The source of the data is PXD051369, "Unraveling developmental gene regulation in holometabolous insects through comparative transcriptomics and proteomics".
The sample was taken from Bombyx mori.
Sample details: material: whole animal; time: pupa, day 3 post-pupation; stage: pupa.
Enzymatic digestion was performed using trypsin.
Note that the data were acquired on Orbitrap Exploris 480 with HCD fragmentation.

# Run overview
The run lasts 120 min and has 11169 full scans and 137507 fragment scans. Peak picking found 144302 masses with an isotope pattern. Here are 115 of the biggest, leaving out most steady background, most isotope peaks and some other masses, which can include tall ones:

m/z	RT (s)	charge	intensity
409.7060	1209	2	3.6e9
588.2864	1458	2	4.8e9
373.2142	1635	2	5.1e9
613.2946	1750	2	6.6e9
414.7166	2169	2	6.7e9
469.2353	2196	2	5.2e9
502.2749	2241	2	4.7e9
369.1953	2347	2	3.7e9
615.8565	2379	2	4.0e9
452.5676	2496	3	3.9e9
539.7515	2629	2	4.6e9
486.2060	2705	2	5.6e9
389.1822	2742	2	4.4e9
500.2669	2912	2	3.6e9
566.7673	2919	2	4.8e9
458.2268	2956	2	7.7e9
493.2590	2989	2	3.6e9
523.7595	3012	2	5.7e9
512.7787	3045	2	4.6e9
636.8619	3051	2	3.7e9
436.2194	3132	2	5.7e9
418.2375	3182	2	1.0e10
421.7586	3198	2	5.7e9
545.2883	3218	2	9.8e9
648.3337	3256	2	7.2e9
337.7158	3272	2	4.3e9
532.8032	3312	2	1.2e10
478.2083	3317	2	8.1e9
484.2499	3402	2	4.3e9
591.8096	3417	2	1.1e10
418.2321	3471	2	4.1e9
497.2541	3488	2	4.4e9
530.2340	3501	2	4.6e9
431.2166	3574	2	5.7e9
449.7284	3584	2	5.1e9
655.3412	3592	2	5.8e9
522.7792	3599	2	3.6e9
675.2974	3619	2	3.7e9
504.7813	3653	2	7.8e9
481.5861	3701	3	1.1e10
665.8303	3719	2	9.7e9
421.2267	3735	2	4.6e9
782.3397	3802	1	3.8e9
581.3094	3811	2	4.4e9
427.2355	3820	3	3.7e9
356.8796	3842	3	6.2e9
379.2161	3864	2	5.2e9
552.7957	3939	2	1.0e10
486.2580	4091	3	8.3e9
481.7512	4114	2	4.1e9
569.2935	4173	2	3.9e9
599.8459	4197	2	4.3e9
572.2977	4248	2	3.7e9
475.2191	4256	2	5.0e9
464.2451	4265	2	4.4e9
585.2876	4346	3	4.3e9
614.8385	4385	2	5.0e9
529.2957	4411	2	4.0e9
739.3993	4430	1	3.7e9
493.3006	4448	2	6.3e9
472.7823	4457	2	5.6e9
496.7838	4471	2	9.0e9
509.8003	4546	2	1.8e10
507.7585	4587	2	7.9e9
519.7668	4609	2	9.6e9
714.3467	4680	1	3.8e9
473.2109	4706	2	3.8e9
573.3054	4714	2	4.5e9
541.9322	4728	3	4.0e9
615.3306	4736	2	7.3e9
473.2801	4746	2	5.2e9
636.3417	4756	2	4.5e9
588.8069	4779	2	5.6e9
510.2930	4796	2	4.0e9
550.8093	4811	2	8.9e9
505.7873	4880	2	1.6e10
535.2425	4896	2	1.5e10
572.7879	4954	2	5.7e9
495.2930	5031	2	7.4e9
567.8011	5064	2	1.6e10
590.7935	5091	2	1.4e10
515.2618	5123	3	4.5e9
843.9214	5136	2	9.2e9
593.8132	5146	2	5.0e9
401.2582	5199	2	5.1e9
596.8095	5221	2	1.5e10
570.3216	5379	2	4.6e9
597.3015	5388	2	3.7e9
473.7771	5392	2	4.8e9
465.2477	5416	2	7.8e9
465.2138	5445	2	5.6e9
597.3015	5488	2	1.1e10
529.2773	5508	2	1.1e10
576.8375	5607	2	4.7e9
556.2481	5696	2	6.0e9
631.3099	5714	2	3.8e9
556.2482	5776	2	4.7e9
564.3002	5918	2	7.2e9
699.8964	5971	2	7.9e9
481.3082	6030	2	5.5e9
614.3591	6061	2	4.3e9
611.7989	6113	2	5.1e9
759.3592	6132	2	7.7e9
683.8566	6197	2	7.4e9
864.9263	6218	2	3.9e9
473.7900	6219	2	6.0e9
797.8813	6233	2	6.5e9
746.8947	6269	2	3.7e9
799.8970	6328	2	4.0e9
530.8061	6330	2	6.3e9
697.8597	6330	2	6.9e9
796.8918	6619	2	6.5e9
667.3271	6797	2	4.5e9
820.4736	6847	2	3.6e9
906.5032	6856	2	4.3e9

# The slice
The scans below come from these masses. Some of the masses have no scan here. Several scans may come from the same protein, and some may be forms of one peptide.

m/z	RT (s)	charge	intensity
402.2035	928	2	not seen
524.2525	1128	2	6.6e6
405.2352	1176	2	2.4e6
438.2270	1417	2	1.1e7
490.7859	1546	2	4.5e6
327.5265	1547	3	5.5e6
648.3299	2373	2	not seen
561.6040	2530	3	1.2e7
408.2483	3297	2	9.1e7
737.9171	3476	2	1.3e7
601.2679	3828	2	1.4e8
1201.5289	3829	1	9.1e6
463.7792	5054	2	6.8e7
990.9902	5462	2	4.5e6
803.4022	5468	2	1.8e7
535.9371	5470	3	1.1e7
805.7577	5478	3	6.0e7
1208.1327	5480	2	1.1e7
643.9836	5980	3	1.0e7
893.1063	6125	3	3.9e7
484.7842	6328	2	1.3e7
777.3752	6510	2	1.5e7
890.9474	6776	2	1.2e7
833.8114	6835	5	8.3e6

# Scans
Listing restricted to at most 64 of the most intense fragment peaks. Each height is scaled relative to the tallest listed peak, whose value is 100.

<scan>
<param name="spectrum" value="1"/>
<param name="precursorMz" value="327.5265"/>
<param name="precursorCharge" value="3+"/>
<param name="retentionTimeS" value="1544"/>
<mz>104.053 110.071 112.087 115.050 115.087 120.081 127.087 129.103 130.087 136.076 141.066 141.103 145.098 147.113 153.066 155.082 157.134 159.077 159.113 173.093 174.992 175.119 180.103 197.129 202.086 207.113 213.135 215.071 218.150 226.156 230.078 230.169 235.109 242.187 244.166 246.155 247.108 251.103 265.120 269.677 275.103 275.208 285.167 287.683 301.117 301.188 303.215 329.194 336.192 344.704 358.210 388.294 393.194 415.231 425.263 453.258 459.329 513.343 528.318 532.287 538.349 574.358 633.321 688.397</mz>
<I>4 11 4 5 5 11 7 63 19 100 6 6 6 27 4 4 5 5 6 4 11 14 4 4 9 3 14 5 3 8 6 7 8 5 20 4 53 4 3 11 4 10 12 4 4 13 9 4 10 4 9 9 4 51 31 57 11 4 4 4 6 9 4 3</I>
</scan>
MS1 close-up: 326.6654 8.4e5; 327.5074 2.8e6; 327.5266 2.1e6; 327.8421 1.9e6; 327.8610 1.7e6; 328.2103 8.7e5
Leading candidate: GARPAIGGGPK
Chance of being right: 99%
Runners-up: none
Matched peaks: 112.09 Imm-R-NH3, 129.10 y1-H2O, 130.09 y1-NH3, 147.11 y1, 226.16 y2-H2O, 244.17 y2, 285.17 b3, 301.19 y3, 358.21 y4, 415.23 y5, 425.26 a5, 453.26 b5, 528.32 y6

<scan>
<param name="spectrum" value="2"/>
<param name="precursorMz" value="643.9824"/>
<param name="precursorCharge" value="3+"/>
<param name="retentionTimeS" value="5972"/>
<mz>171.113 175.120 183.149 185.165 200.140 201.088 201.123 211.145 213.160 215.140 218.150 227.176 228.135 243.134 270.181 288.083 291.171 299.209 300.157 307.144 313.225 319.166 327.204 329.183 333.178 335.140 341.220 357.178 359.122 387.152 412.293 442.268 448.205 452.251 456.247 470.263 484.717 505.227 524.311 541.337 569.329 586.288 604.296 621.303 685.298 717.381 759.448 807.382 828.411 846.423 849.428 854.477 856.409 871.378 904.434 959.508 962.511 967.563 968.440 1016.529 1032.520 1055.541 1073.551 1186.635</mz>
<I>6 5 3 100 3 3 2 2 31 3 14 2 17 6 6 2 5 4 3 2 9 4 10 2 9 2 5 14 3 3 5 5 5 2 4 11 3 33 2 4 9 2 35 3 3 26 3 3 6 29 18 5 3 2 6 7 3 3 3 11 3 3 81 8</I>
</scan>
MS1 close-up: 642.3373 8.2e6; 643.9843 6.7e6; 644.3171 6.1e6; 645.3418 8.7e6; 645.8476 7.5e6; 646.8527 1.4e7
Leading candidate: GFRPLYDIPWM(ox)YEAR
Chance of being right: 90%
Runners-up: none
Matched peaks: 175.12 y1, 484.72 y7 2+, 621.30 y5-CH4SO, 685.30 y5, 807.38 y6-CH4SO, 849.43 b7, 871.38 y6, 904.43 y7-CH4SO, 962.51 b8, 968.44 y7

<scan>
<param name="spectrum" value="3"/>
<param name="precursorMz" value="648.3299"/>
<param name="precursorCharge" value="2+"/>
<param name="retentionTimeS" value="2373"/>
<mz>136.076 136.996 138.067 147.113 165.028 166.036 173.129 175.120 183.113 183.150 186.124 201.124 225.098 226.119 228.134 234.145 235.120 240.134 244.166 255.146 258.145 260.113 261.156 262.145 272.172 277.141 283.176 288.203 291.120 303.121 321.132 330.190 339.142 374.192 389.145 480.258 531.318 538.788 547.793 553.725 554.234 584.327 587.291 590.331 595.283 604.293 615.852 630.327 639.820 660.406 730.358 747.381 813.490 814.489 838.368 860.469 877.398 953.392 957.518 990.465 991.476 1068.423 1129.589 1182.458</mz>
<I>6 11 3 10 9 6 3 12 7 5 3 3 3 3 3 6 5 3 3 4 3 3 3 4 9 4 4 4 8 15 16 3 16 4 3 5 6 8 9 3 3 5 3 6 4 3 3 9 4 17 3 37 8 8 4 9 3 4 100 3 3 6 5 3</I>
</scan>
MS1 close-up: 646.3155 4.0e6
Leading candidate: NSHPLPGSYAPR
Chance of being right: 99%
Runners-up: none
Matched peaks: 136.08 Imm-Y, 175.12 y1, 225.10 internal-SH, 235.12 internal-HP, 255.15 y2-NH3, 272.17 y2, 321.13 b3-H2O, 339.14 b3, 374.19 y7 2+, 538.79 y10-H2O 2+, 547.79 y10 2+, 639.82 precursor-NH3 2+, 730.36 y7-NH3, 747.38 y7, 860.47 y8, 957.52 y9

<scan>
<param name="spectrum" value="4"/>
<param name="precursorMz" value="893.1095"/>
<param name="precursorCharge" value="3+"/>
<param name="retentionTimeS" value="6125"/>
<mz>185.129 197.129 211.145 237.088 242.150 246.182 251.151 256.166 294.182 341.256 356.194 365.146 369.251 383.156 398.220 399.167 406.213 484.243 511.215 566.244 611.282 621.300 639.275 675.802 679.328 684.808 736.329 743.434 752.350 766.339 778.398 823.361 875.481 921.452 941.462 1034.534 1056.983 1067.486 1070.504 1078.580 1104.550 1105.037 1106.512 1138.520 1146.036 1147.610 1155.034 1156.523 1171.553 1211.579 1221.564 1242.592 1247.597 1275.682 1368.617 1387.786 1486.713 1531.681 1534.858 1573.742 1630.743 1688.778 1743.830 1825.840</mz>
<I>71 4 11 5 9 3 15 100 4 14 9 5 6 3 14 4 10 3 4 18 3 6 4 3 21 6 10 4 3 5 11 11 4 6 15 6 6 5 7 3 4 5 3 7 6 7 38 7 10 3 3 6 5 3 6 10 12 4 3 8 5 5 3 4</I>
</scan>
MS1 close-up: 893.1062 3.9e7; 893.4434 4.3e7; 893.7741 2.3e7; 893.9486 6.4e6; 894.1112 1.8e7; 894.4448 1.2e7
Leading candidate: LAALPVGTEHDSPFATEYVLC(cam)C(cam)VK
Chance of being right: 99%
Runners-up: none
Matched peaks: 185.13 b2, 197.13 internal-PV, 211.15 internal-LP, 246.18 y2, 256.17 b3, 341.26 a4, 369.25 b4, 406.21 y3, 484.24 internal-PVGTE, 566.24 y4, 621.30 internal-PVGTEH, 679.33 y5, 778.40 y6, 941.46 y7, 1056.98 y18 2+, 1070.50 y8, 1106.51 y19 2+, 1146.04 y20-H2O 2+, 1155.03 y20 2+, 1171.55 y9, 1211.58 y21 2+, 1242.59 y10, 1486.71 y12, 1573.74 y13, 1688.78 y14, 1825.84 y15

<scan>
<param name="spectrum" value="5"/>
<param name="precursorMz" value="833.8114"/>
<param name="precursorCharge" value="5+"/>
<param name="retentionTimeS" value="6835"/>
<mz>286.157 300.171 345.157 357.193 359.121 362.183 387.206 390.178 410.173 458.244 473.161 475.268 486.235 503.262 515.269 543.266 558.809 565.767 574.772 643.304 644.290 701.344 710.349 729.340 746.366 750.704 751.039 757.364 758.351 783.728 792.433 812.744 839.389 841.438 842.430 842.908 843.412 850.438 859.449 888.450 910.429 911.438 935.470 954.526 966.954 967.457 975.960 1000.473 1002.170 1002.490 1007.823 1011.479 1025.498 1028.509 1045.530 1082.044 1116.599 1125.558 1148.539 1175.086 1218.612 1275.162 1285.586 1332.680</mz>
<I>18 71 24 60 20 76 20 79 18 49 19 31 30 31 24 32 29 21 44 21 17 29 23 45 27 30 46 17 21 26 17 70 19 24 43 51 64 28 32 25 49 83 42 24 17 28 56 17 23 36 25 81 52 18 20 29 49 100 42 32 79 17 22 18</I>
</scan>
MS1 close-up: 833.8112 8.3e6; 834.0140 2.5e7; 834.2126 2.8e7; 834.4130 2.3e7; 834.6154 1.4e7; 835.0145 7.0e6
Leading candidate: AGNFIGWLWVDNENLSVSLVEHGLASAHHTAETSEFAR
Chance of being right: 99%
Runners-up: none
Matched peaks: 286.16 internal-WV, 300.17 internal-WL, 357.19 internal-IGW, 359.12 internal-DNE, 362.18 a4, 390.18 b4, 473.16 internal-DNEN, 475.27 a5, 486.24 b5-NH3, 503.26 b5, 543.27 y15 3+, 565.77 y10-H2O 2+, 574.77 y10 2+, 643.30 y11 2+, 710.35 y6, 729.34 b7-NH3, 746.37 b7, 750.70 y21 3+, 751.04 y21 3+ M+1, 783.73 y22 3+, 812.74 y23 3+, 839.39 y7, 841.44 b8-H2O, 842.43 b8-NH3, 842.91 y16 2+, 843.41 y16 2+ M+1, 850.44 y24 3+, 859.45 b8, 888.45 y25 3+, 910.43 y8, 911.44 y17 2+, 966.95 y18-H2O 2+, 967.46 y18-NH3 2+, 975.96 y18 2+, 1007.82 y28 3+, 1011.48 y9, 1025.50 y19 2+, 1028.51 b9-NH3, 1045.53 b9, 1082.04 y20 2+, 1125.56 y21 2+, 1148.54 y10, 1175.09 y22 2+, 1218.61 y23 2+, 1285.59 y11

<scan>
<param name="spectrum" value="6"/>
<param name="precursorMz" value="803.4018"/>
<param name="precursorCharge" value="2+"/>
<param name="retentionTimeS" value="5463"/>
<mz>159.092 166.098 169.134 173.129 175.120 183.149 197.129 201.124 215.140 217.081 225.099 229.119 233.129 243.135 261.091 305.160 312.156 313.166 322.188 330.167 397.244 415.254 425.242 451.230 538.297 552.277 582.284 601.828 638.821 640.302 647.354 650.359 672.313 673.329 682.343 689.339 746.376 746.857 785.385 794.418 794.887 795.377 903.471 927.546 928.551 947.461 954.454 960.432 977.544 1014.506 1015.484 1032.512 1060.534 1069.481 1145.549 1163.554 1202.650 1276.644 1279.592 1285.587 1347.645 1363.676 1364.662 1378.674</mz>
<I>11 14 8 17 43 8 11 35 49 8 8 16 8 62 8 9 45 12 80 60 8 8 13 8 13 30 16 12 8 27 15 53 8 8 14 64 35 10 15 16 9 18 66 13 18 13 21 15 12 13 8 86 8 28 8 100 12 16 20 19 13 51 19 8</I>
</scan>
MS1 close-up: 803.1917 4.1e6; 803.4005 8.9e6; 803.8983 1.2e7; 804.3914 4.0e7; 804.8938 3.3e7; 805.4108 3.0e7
Leading candidate: LESLMETIHTEFR
Chance of being right: 99%
Runners-up: none
Matched peaks: 173.13 internal-SL-CO, 175.12 y1, 201.12 internal-SL, 215.14 a2, 217.08 internal-ES, 243.14 b2, 261.09 internal-ME, 305.16 y2-NH3, 312.16 b3-H2O, 322.19 y2, 330.17 b3, 425.24 b4-H2O, 451.23 y3, 552.28 y4, 582.28 y9 2+, 638.82 y10 2+, 672.31 y5-NH3, 673.33 y11-H2O 2+, 682.34 y11 2+, 689.34 y5, 746.86 y12 2+, 785.39 y6-NH3, 794.89 precursor-NH3 2+, 903.47 y7, 1014.51 y8-H2O, 1015.48 y8-NH3, 1032.51 y8, 1145.55 y9-H2O, 1163.55 y9, 1276.64 y10, 1363.68 y11

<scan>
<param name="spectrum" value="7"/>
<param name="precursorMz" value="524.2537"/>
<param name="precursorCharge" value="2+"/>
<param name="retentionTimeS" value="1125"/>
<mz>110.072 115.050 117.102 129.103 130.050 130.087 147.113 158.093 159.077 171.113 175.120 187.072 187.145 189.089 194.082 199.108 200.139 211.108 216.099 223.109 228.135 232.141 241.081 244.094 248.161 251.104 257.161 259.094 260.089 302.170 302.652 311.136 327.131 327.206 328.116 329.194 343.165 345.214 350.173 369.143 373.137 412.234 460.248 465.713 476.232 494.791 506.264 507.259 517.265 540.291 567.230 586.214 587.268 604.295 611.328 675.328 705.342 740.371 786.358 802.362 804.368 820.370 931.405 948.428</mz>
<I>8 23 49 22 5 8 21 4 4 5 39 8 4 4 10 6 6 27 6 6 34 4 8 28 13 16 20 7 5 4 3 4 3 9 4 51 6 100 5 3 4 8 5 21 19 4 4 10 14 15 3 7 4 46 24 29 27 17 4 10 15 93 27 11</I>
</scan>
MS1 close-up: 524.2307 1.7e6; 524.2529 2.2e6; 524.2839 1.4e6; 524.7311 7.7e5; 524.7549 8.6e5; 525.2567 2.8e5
Leading candidate: VQDTSGDPTK
Chance of being right: 99%
Runners-up: none
Matched peaks: 129.10 y1-H2O, 130.09 y1-NH3, 147.11 y1, 171.11 internal-PT-CO, 189.09 internal-TS, 199.11 internal-PT, 200.14 a2, 211.11 b2-NH3, 228.14 b2, 248.16 y2, 260.09 internal-SGD, 302.65 y6 2+, 327.21 y3-H2O, 343.17 b3, 345.21 y3, 465.71 y9-H2O 2+, 517.27 y5, 587.27 y6-NH3, 604.30 y6, 705.34 y7, 802.36 y8-H2O, 820.37 y8, 931.41 y9-NH3, 948.43 y9
Another precursor seems to contribute: GGEEAQM(ox)PGR [z=2] - 115.05 b2, 175.12 y1, 232.14 y2, 244.09 b3, 329.19 y3, 373.14 b4, 476.23 y4, 675.33 y6, 804.37 y7

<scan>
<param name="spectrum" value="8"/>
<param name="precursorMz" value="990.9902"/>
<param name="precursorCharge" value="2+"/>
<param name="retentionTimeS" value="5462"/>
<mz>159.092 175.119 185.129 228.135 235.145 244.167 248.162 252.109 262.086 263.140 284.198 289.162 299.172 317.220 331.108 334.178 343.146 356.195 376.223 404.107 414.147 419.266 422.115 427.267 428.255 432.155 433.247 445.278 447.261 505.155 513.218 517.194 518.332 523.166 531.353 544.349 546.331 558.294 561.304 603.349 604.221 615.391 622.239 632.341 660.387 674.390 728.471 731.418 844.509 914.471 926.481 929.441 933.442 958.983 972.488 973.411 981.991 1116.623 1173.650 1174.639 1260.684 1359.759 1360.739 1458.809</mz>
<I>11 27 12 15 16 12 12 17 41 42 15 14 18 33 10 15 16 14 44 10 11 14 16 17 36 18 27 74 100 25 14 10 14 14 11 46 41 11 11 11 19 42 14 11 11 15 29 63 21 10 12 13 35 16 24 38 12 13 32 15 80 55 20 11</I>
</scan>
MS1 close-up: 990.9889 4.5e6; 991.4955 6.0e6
Leading candidate: TC(cam)C(cam)TVVSGGTNIAEALVTK
Chance of being right: 99%
Runners-up: none
Matched peaks: 248.16 y2, 262.09 b2, 284.20 internal-ALV, 299.17 internal-NIA, 404.11 b3-H2O, 422.12 b3, 505.16 b4-H2O, 523.17 b4, 531.35 y5, 604.22 b5-H2O, 622.24 b5, 660.39 y6, 731.42 y7, 844.51 y8, 981.99 precursor-H2O 2+, 1116.62 y11, 1173.65 y12, 1260.68 y13, 1359.76 y14, 1458.81 y15

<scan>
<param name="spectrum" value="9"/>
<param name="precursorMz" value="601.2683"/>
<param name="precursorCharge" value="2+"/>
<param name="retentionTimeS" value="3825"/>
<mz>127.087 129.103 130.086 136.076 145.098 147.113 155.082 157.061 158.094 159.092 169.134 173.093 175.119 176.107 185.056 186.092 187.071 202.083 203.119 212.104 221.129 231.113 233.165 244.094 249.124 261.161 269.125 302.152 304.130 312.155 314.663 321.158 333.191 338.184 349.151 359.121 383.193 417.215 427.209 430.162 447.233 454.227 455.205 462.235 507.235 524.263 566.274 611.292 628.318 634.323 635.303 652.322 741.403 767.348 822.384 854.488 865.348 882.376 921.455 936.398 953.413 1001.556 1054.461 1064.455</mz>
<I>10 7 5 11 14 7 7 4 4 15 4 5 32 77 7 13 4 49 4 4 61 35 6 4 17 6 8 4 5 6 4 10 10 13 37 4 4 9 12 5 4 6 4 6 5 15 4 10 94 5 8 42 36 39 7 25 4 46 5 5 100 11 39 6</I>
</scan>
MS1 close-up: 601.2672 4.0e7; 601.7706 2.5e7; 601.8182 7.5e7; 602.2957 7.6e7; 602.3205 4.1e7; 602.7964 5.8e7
Leading candidate: FTADDQWYR
Chance of being right: 99%
Runners-up: none
Matched peaks: 136.08 Imm-Y, 145.10 internal-TA-CO, 155.08 internal-TA-H2O, 158.09 y1-NH3, 159.09 Imm-W, 173.09 internal-TA, 175.12 y1, 187.07 internal-AD, 221.13 a2, 231.11 b2-H2O, 244.09 internal-DQ, 249.12 b2, 302.15 b3-H2O, 321.16 y2-NH3, 338.18 y2, 359.12 internal-DDQ, 507.24 y3-NH3, 524.26 y3, 652.32 y4, 767.35 y5, 865.35 y6-NH3, 882.38 y6, 953.41 y7, 1054.46 y8

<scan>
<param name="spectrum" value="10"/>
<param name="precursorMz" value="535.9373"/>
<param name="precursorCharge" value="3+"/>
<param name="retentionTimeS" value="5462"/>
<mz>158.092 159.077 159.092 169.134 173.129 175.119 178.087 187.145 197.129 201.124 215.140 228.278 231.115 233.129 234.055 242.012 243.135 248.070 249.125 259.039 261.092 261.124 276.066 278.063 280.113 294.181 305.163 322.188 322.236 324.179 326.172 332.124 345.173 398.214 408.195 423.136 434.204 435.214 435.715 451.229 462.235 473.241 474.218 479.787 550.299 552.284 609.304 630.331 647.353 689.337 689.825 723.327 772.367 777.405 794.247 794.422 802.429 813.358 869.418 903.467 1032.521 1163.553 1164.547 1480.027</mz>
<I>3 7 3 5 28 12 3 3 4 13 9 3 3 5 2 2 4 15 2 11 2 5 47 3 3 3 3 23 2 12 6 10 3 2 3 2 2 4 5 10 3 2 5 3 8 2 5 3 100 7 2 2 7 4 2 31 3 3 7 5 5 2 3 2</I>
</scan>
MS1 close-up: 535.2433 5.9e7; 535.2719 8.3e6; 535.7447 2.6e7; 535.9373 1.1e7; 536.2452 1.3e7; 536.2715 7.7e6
The same neutral mass as scan 6, in a different charge state and at about the same time. Recurring here: scan 6's y1, y2, y3, y4, y5, y7, y8 and y9.
Leading candidate: LESLMETIHTEFR
Chance of being right: 99%
Runners-up: none
Matched peaks: 158.09 y1-NH3, 175.12 y1, 215.14 a2, 243.14 b2, 305.16 y2-NH3, 322.19 y2, 345.17 y5 2+, 434.20 y3-NH3, 451.23 y3, 552.28 y4, 689.34 y5, 802.43 y6, 903.47 y7, 1032.52 y8, 1163.55 y9, 1164.55 y9 M+1
Another precursor seems to contribute: DC(cam)FPVEFR [z=2] - 276.07 b2, 423.14 b3, 550.30 y4, 647.35 y5, 794.42 y6

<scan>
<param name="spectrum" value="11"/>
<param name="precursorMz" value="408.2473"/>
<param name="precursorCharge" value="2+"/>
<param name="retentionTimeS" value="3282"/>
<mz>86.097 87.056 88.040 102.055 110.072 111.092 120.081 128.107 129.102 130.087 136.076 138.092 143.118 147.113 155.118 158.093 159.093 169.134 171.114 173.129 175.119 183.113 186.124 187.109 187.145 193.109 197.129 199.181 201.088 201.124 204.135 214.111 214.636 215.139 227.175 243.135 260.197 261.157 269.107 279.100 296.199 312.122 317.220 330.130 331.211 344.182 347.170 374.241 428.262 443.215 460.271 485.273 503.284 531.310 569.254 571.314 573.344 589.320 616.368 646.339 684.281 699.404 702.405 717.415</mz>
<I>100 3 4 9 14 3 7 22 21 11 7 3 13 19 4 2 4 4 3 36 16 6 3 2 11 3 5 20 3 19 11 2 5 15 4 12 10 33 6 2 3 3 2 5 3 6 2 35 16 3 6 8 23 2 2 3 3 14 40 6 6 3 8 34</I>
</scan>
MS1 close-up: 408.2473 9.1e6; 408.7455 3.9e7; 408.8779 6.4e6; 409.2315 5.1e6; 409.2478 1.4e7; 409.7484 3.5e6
Leading candidate: LLEAELK
Chance of being right: 85%
Runners-up: none
Matched peaks: 86.10 Imm-L/I, 102.06 Imm-E, 129.10 y1-H2O, 130.09 y1-NH3, 147.11 y1, 199.18 a2, 227.18 b2, 260.20 y2, 312.12 internal-EAE-H2O, 330.13 internal-EAE, 443.22 internal-LEAE, 571.31 y5-H2O, 589.32 y5, 702.41 y6

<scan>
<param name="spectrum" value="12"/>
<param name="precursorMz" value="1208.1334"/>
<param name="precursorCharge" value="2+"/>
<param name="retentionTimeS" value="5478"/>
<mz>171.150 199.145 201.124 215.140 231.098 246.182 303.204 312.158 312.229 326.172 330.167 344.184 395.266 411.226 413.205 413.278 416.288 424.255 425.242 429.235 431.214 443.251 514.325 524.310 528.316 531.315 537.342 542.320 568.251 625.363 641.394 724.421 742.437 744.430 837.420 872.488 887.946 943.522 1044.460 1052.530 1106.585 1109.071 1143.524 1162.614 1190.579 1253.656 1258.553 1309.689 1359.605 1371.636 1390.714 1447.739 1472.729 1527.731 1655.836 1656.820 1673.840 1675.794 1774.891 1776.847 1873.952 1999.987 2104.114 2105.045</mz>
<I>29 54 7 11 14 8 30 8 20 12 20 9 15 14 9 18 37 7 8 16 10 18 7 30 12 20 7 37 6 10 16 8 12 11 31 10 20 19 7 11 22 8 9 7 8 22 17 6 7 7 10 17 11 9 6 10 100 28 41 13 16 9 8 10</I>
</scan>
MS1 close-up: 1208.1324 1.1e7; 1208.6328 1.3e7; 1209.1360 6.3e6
Leading candidate: VVITEVTPEGHFYAQNVDLGVK
Chance of being right: 99%
Runners-up: none
Matched peaks: 171.15 a2, 199.15 b2, 201.12 internal-VT, 215.14 internal-IT, 231.10 internal-TE, 246.18 y2, 303.20 y3, 312.16 internal-TEV-H2O, 312.23 b3, 326.17 internal-ITE-H2O, 330.17 internal-TEV, 344.18 internal-ITE, 395.27 b4-H2O, 413.28 b4, 416.29 y4, 431.21 internal-TEVT, 443.25 internal-VITE, 514.33 a5, 524.31 b5-H2O, 531.32 y5, 542.32 b5, 568.25 internal-PEGHF, 641.39 b6, 724.42 b7-H2O, 742.44 b7, 744.43 y7, 837.42 y15 2+, 872.49 y8, 887.95 y16 2+, 943.52 y9, 1052.53 y19 2+, 1106.59 y10, 1109.07 y20 2+, 1162.61 b11, 1253.66 y11, 1309.69 b12, 1390.71 y12, 1447.74 y13, 1655.84 y15-H2O, 1656.82 y15-NH3, 1673.84 y15, 1774.89 y16, 1873.95 y17, 1999.99 b18

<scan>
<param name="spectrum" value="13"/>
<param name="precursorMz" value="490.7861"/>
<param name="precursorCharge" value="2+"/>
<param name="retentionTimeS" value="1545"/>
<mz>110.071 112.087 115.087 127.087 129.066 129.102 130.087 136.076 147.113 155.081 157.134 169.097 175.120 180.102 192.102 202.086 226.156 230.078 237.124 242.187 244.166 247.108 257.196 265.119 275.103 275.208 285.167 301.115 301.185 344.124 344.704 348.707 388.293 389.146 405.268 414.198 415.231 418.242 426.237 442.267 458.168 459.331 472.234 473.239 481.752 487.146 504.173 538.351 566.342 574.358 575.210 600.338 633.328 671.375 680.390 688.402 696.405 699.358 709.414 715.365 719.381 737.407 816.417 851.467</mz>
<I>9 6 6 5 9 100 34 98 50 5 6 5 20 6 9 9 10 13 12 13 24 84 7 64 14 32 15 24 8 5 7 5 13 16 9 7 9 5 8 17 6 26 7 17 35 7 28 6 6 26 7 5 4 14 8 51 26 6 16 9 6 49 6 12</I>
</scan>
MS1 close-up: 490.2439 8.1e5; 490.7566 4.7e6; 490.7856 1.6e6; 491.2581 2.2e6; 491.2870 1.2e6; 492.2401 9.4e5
The same neutral mass as scan 1, at another charge and at about the same time. The peaks in common include scan 1's b3, y1, y2, y3 and y5.
Leading candidate: GARPAIGGGPK
Chance of being right: 99%
Runners-up: none
Matched peaks: 112.09 Imm-R-NH3, 129.07 b2, 129.10 y1-H2O, 130.09 y1-NH3, 147.11 y1, 226.16 y2-H2O, 244.17 y2, 285.17 b3, 301.19 y3, 348.71 y8 2+, 415.23 y5, 418.24 y9-NH3 2+, 538.35 a6, 566.34 b6, 680.39 b8, 696.41 y8, 709.41 a9, 737.41 b9
Another precursor seems to contribute: YTDSAPPTK [z=2] - 265.12 b2, 442.27 y4, 600.34 y6, 715.37 y7, 816.42 y8

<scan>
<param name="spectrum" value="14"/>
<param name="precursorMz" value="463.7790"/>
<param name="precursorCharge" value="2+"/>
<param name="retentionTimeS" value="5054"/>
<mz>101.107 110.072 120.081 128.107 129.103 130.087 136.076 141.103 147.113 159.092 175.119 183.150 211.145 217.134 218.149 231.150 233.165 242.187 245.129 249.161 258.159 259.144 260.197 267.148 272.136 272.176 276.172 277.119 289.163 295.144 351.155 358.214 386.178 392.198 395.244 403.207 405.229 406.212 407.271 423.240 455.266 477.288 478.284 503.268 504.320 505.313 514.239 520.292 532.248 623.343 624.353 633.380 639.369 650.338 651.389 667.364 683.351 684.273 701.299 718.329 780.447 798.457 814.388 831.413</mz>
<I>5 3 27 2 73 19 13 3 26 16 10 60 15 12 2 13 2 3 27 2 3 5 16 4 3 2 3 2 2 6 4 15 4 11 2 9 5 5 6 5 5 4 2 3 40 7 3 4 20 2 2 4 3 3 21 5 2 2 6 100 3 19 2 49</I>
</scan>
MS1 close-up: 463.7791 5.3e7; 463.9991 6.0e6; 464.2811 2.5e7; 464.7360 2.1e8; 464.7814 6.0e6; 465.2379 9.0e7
Leading candidate: KFFPFLK
Chance of being right: 99%
Runners-up: none
Matched peaks: 101.11 a1, 120.08 Imm-F, 129.10 y1-H2O, 130.09 y1-NH3, 147.11 y1, 242.19 y2-H2O, 258.16 b2-H2O, 259.14 b2-NH3, 260.20 y2, 276.17 b2, 358.21 internal-PFL, 392.20 internal-FFP, 395.24 a3, 405.23 b3-H2O, 406.21 b3-NH3, 407.27 y3, 423.24 b3, 455.27 precursor-NH3 2+, 503.27 b4-NH3, 504.32 y4, 520.29 b4, 639.37 a5, 650.34 b5-NH3, 651.39 y5, 667.36 b5, 780.45 b6, 798.46 y6

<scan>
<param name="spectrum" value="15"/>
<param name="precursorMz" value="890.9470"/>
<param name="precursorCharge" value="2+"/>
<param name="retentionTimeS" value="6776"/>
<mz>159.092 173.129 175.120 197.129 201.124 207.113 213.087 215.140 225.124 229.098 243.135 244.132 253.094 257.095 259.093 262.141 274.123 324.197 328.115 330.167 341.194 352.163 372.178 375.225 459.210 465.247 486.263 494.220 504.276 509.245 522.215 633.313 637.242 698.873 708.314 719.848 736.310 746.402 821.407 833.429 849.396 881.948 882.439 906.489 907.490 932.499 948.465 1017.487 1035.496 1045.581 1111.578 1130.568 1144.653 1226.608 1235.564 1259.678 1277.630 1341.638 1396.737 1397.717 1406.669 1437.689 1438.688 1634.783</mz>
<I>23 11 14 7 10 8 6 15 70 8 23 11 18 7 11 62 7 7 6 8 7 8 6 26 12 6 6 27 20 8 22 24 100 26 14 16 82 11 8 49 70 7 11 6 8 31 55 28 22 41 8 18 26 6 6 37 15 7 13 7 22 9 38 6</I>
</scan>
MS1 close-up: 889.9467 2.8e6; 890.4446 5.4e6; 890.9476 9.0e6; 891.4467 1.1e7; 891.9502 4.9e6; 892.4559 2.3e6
Leading candidate: C(pyrocam)LQHDVLVSIEEIDK
Chance of being right: 75%
Runners-up: none
Matched peaks: 173.13 internal-SI-CO, 201.12 internal-SI, 215.14 internal-IE-CO, 225.12 internal-IE-H2O, 243.14 internal-IE, 244.13 y2-H2O, 253.09 internal-HD, 257.10 b2, 259.09 internal-EE, 262.14 y2, 330.17 internal-SIE, 352.16 internal-HDV, 372.18 internal-IEE, 375.23 y3, 459.21 internal-SIEE, 465.25 internal-HDVL, 494.22 a4, 509.25 b9-H2O 2+, 522.22 b4, 633.31 y5, 637.24 b5, 698.87 y12 2+, 708.31 a6, 736.31 b6, 746.40 y6, 821.41 a7, 833.43 y7, 849.40 b7, 881.95 precursor-H2O 2+, 882.44 precursor-NH3 2+, 932.50 y8, 948.47 b8, 1017.49 b9-H2O, 1035.50 b9, 1045.58 y9, 1130.57 b10-H2O, 1144.65 y10, 1259.68 y11, 1277.63 b11, 1396.74 y12, 1406.67 b12, 1634.78 b14

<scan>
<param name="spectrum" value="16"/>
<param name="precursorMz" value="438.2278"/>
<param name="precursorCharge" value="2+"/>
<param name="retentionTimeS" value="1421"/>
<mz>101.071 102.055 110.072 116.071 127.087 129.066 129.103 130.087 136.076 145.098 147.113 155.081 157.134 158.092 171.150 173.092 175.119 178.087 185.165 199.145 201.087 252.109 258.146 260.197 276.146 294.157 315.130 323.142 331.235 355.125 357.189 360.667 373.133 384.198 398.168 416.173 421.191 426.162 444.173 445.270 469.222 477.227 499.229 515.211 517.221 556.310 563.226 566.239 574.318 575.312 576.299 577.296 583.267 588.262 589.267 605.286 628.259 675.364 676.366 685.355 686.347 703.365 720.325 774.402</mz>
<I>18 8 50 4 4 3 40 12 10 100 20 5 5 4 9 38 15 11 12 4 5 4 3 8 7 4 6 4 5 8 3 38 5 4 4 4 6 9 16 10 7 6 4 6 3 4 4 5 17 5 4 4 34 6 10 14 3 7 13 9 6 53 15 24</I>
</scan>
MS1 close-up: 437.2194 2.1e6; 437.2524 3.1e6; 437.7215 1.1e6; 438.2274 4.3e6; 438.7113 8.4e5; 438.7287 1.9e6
Leading candidate: TAEENAIK
Chance of being right: 99%
Runners-up: none
Matched peaks: 102.06 Imm-E, 129.10 y1-H2O, 130.09 y1-NH3, 145.10 a2, 147.11 y1, 155.08 b2-H2O, 173.09 b2, 260.20 y2, 315.13 internal-ENA, 331.24 y3, 355.13 internal-EEN-H2O, 373.13 internal-EEN, 444.17 internal-AEEN, 556.31 y5-H2O, 574.32 y5, 685.36 y6-H2O, 703.37 y6, 774.40 y7

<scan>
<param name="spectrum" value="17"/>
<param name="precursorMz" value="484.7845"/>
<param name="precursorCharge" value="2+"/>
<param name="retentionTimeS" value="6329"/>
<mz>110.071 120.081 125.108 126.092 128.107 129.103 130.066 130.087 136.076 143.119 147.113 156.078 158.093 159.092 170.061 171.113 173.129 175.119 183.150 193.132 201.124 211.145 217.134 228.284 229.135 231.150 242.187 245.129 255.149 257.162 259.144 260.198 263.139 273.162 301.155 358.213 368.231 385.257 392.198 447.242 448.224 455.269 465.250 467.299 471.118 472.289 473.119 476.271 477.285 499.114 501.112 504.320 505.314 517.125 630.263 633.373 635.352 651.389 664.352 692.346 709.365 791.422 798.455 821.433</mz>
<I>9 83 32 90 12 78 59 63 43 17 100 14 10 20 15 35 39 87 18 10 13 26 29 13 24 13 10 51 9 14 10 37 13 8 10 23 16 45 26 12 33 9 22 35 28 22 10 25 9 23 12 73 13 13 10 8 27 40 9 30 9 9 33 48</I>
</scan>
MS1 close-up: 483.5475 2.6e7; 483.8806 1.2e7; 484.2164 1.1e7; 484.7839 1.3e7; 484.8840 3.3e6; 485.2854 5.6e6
Against scan 14, the neutral mass is about 42.01 Da heavier. Shared peaks include that scan's y1, y2, y4, y5 and y6. Shifted by that mass: scan 14's b3 to 465.25.
Leading candidate: (ac)-KFFPFLK
Chance of being right: 90%
Runners-up: none
Matched peaks: 120.08 Imm-F, 129.10 y1-H2O, 130.09 y1-NH3, 143.12 a1, 147.11 y1, 171.11 b1, 242.19 y2-H2O, 260.20 y2, 301.16 b2-NH3, 358.21 internal-PFL, 392.20 internal-FFP, 447.24 b3-H2O, 448.22 b3-NH3, 465.25 b3, 476.27 precursor-NH3 2+, 504.32 y4, 651.39 y5, 692.35 b5-NH3, 798.46 y6

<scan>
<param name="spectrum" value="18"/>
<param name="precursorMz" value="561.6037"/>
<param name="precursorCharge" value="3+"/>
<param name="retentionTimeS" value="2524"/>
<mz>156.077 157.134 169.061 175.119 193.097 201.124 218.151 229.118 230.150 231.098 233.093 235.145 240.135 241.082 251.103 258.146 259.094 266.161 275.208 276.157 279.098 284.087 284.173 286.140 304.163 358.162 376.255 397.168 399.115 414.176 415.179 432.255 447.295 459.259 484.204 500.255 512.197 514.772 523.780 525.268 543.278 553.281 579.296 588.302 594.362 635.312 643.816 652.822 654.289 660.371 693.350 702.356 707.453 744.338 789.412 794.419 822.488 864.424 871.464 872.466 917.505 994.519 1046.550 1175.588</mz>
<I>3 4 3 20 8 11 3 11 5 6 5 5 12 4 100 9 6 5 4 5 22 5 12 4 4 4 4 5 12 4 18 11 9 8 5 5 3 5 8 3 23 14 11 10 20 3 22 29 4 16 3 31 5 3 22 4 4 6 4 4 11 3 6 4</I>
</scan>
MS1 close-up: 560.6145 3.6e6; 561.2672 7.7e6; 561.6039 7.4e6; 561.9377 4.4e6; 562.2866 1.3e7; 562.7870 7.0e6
Leading candidate: DYVEEEKEVEKER with an M+1 precursor
Chance of being right: 99%
Runners-up: none
Matched peaks: 175.12 y1, 201.12 internal-VE-CO, 229.12 internal-VE, 230.15 internal-EK-CO, 231.10 internal-EE-CO, 240.14 internal-EK-H2O, 241.08 internal-EE-H2O, 251.10 a2, 258.15 internal-EK, 259.09 internal-EE, 279.10 b2, 304.16 y2, 358.16 internal-VEE, 432.26 y3, 459.26 y7 2+, 514.77 y8-H2O 2+, 523.78 y8 2+, 579.30 y9-H2O 2+, 588.30 y9 2+, 643.82 y10-H2O 2+, 652.82 y10 2+, 660.37 y5, 693.35 y11-H2O 2+, 702.36 y11 2+, 789.41 y6, 917.51 y7, 1046.55 y8, 1175.59 y9

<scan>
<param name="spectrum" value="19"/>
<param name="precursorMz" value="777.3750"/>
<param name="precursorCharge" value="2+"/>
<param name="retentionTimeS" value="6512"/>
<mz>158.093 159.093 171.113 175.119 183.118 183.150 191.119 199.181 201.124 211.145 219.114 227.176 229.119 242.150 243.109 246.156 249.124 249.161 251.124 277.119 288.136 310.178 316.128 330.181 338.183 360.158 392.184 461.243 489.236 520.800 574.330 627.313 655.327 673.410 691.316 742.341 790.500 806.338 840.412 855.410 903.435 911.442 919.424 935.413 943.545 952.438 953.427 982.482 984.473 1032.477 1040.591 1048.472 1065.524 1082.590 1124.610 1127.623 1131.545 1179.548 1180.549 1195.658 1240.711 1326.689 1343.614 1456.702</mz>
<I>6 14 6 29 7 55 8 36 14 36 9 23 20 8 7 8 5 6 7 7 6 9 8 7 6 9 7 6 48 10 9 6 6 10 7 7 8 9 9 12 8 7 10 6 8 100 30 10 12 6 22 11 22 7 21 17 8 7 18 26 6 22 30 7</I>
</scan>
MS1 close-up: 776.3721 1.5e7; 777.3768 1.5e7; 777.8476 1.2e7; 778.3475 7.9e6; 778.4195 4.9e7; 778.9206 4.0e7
Leading candidate: PLYDIPWMYEAR
Chance of being right: 99%
Runners-up: none
Matched peaks: 158.09 y1-NH3, 159.09 Imm-W, 175.12 y1, 183.15 a2, 201.12 internal-DI-CO, 211.15 b2, 229.12 internal-DI, 246.16 y2, 392.18 internal-LYD, 461.24 a4, 489.24 b4, 935.41 y7-NH3, 952.44 y7, 1065.52 y8, 1179.55 b9, 1180.55 y9, 1343.61 y10, 1456.70 y11

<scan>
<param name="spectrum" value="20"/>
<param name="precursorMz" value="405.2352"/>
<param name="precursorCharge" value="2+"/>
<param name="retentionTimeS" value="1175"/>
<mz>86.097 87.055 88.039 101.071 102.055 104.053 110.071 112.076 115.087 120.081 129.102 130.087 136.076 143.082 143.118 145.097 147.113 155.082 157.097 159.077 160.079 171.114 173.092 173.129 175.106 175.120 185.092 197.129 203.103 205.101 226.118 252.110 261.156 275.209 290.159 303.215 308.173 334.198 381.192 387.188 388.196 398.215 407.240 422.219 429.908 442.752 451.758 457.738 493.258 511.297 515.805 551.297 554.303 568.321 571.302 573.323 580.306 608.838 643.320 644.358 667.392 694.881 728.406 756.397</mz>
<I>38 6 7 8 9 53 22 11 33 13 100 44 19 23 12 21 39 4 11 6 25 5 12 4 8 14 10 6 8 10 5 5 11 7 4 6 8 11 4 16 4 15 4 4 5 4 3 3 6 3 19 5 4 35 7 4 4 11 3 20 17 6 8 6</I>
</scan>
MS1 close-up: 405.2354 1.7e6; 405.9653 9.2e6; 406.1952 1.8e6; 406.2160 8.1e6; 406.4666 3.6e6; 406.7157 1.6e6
Leading candidate: AAVGIHNK
Chance of being right: 95%
Runners-up: none
Matched peaks: 86.10 Imm-L/I, 87.06 Imm-N, 110.07 Imm-H, 115.09 a2, 129.10 y1-H2O, 130.09 y1-NH3, 143.08 b2, 147.11 y1, 261.16 y2, 308.17 internal-GIH, 334.20 y6 2+, 381.19 y3-NH3, 398.22 y3, 407.24 internal-VGIH, 511.30 y4, 551.30 y5-NH3, 568.32 y5, 667.39 y6

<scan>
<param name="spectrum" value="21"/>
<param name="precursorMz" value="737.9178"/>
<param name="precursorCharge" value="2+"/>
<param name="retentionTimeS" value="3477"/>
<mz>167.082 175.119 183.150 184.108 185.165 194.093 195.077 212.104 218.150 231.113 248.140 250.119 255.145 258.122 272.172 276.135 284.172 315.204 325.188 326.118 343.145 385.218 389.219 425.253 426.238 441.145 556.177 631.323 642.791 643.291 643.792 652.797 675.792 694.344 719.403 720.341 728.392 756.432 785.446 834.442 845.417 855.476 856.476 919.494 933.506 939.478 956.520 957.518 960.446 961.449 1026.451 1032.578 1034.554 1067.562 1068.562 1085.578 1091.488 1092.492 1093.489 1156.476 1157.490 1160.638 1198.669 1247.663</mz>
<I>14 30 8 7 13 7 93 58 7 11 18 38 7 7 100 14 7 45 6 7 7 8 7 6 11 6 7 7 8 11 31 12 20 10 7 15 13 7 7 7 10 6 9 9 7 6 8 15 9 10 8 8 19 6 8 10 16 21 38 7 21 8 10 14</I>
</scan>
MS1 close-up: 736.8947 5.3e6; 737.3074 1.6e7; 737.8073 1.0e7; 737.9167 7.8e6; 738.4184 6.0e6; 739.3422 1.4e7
Leading candidate: KVNVTVDYIQPAK
Chance of being right: 99%
Runners-up: none
Matched peaks: 218.15 y2, 315.20 y3, 325.19 b3-NH3, 425.25 y4-H2O, 426.24 y4-NH3, 719.40 y6, 756.43 b7, 834.44 y7, 919.49 b8, 933.51 y8, 1032.58 b9, 1034.55 y9, 1160.64 b10, 1247.66 y11
Another precursor seems to contribute: QFIQTAANTITHK [z=2] - 276.14 b2, 284.17 y2, 385.22 y3, 389.22 b3, 855.48 y8, 956.52 y9

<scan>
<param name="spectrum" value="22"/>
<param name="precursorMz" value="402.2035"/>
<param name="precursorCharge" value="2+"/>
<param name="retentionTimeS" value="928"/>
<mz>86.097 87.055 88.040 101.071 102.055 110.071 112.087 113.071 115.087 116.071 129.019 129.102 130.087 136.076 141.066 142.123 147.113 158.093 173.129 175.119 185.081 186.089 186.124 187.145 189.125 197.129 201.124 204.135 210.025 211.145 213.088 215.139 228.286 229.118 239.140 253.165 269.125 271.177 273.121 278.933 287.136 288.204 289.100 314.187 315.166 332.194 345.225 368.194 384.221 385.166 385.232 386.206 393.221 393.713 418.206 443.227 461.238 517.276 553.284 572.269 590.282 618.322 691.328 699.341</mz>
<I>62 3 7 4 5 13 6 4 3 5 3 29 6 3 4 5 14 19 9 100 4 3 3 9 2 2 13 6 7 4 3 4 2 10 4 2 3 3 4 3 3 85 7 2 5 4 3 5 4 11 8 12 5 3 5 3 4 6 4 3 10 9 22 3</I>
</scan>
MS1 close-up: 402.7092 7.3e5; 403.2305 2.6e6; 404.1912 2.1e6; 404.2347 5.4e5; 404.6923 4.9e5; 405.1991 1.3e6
Leading candidate: NATVQDR
Chance of being right: 90%
Runners-up: none
Matched peaks: 87.06 a1, 88.04 Imm-D, 101.07 Imm-Q, 112.09 Imm-R-NH3, 158.09 a2, 175.12 y1, 186.09 b2, 269.13 b3-H2O, 273.12 y2-NH3, 287.14 b3, 368.19 b4-H2O, 386.21 b4, 418.21 y3, 517.28 y4, 618.32 y5

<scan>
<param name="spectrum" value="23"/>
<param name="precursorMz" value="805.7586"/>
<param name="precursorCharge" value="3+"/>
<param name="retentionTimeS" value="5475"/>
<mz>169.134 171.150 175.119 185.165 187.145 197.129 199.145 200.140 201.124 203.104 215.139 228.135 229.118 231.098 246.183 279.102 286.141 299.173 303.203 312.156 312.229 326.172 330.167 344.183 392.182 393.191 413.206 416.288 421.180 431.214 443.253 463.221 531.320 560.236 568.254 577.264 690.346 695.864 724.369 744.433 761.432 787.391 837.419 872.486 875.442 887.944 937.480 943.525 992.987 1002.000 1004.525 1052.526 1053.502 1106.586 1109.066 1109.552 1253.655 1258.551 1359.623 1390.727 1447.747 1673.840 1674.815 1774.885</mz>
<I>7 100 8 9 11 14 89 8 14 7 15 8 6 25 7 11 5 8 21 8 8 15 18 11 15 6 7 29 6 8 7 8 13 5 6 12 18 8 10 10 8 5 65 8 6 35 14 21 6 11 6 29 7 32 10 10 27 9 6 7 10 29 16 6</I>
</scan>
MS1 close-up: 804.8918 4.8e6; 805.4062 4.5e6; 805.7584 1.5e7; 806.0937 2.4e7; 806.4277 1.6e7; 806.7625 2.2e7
Same neutral mass as scan 12, at another charge and at about the same time. Shared peaks include that scan's y12, y13, y15, y15 2+, y16, y16 2+, y19 2+ and y20 2+.
Leading candidate: VVITEVTPEGHFYAQNVDLGVK
Chance of being right: 99%
Runners-up: none
Matched peaks: 171.15 a2, 187.15 internal-IT-CO, 197.13 internal-IT-H2O, 199.15 b2, 201.12 internal-VT, 203.10 internal-TE-CO, 215.14 internal-IT, 229.12 internal-EV, 231.10 internal-TE, 246.18 y2, 286.14 internal-DLG, 303.20 y3, 312.16 internal-TEV-H2O, 312.23 b3, 326.17 internal-ITE-H2O, 330.17 internal-TEV, 344.18 internal-ITE, 416.29 y4, 431.21 internal-TEVT, 443.25 internal-VITE, 531.32 y5, 568.25 internal-PEGHF, 695.86 y12 2+, 724.37 y13 2+, 744.43 y7, 837.42 y15 2+, 872.49 y8, 887.94 y16 2+, 937.48 y17 2+, 943.53 y9, 992.99 y18-H2O 2+, 1002.00 y18 2+, 1052.53 y19 2+, 1106.59 y10, 1109.07 y20 2+, 1253.66 y11, 1390.73 y12, 1447.75 y13, 1673.84 y15, 1774.89 y16

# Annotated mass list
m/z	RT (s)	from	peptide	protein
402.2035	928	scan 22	NATVQDR	Tudor-SN
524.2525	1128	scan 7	VQDTSGDPTK	Tudor-SN
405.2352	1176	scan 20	AAVGIHNK	Tudor-SN
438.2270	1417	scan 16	TAEENAIK	Tudor-SN
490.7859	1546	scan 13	GARPAIGGGPK	Tudor-SN
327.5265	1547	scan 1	GARPAIGGGPK	Tudor-SN
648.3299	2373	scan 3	NSHPLPGSYAPR	Tudor-SN
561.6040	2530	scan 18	DYVEEEKEVEKER with an M+1 precursor	Tudor-SN
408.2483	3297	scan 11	LLEAELK	Tudor-SN
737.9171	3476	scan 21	KVNVTVDYIQPAK	Tudor-SN
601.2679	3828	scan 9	FTADDQWYR	Tudor-SN
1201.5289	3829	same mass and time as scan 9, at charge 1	FTADDQWYR	Tudor-SN
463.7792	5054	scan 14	KFFPFLK	Tudor-SN
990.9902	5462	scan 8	TC(cam)C(cam)TVVSGGTNIAEALVTK	Tudor-SN
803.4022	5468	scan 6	LESLMETIHTEFR	Tudor-SN
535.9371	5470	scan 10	LESLMETIHTEFR	Tudor-SN
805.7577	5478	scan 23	VVITEVTPEGHFYAQNVDLGVK	Tudor-SN
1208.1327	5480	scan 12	VVITEVTPEGHFYAQNVDLGVK	Tudor-SN
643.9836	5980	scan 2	GFRPLYDIPWM(ox)YEAR	Tudor-SN
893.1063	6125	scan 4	LAALPVGTEHDSPFATEYVLC(cam)C(cam)VK	Tudor-SN
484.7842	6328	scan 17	(ac)-KFFPFLK	Tudor-SN
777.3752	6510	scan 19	PLYDIPWMYEAR	Tudor-SN
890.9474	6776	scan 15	C(pyrocam)LQHDVLVSIEEIDK (uncertain)	Tudor-SN, if the peptide is right
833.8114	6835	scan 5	AGNFIGWLWVDNENLSVSLVEHGLASAHHTAETSEFAR	Tudor-SN

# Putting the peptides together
- Scans 1, 2, 3, 4, 5, 6, 7, 8, 9, 10, 11, 12, 13, 14, 16, 17, 18, 19, 20, 21, 22 and 23: 18 peptides of Staphylococcal nuclease domain-containing protein 1 (Tudor-SN, D9N4J4). These scans cover residues 373-387, 398-410, 417-435, 456-462, 466-473, 481-490, 493-499, 540-550, 583-620, 624-631, 639-658, 665-711, 720-728 and 758-781 of its 888 residues. Scan 15 may belong here too.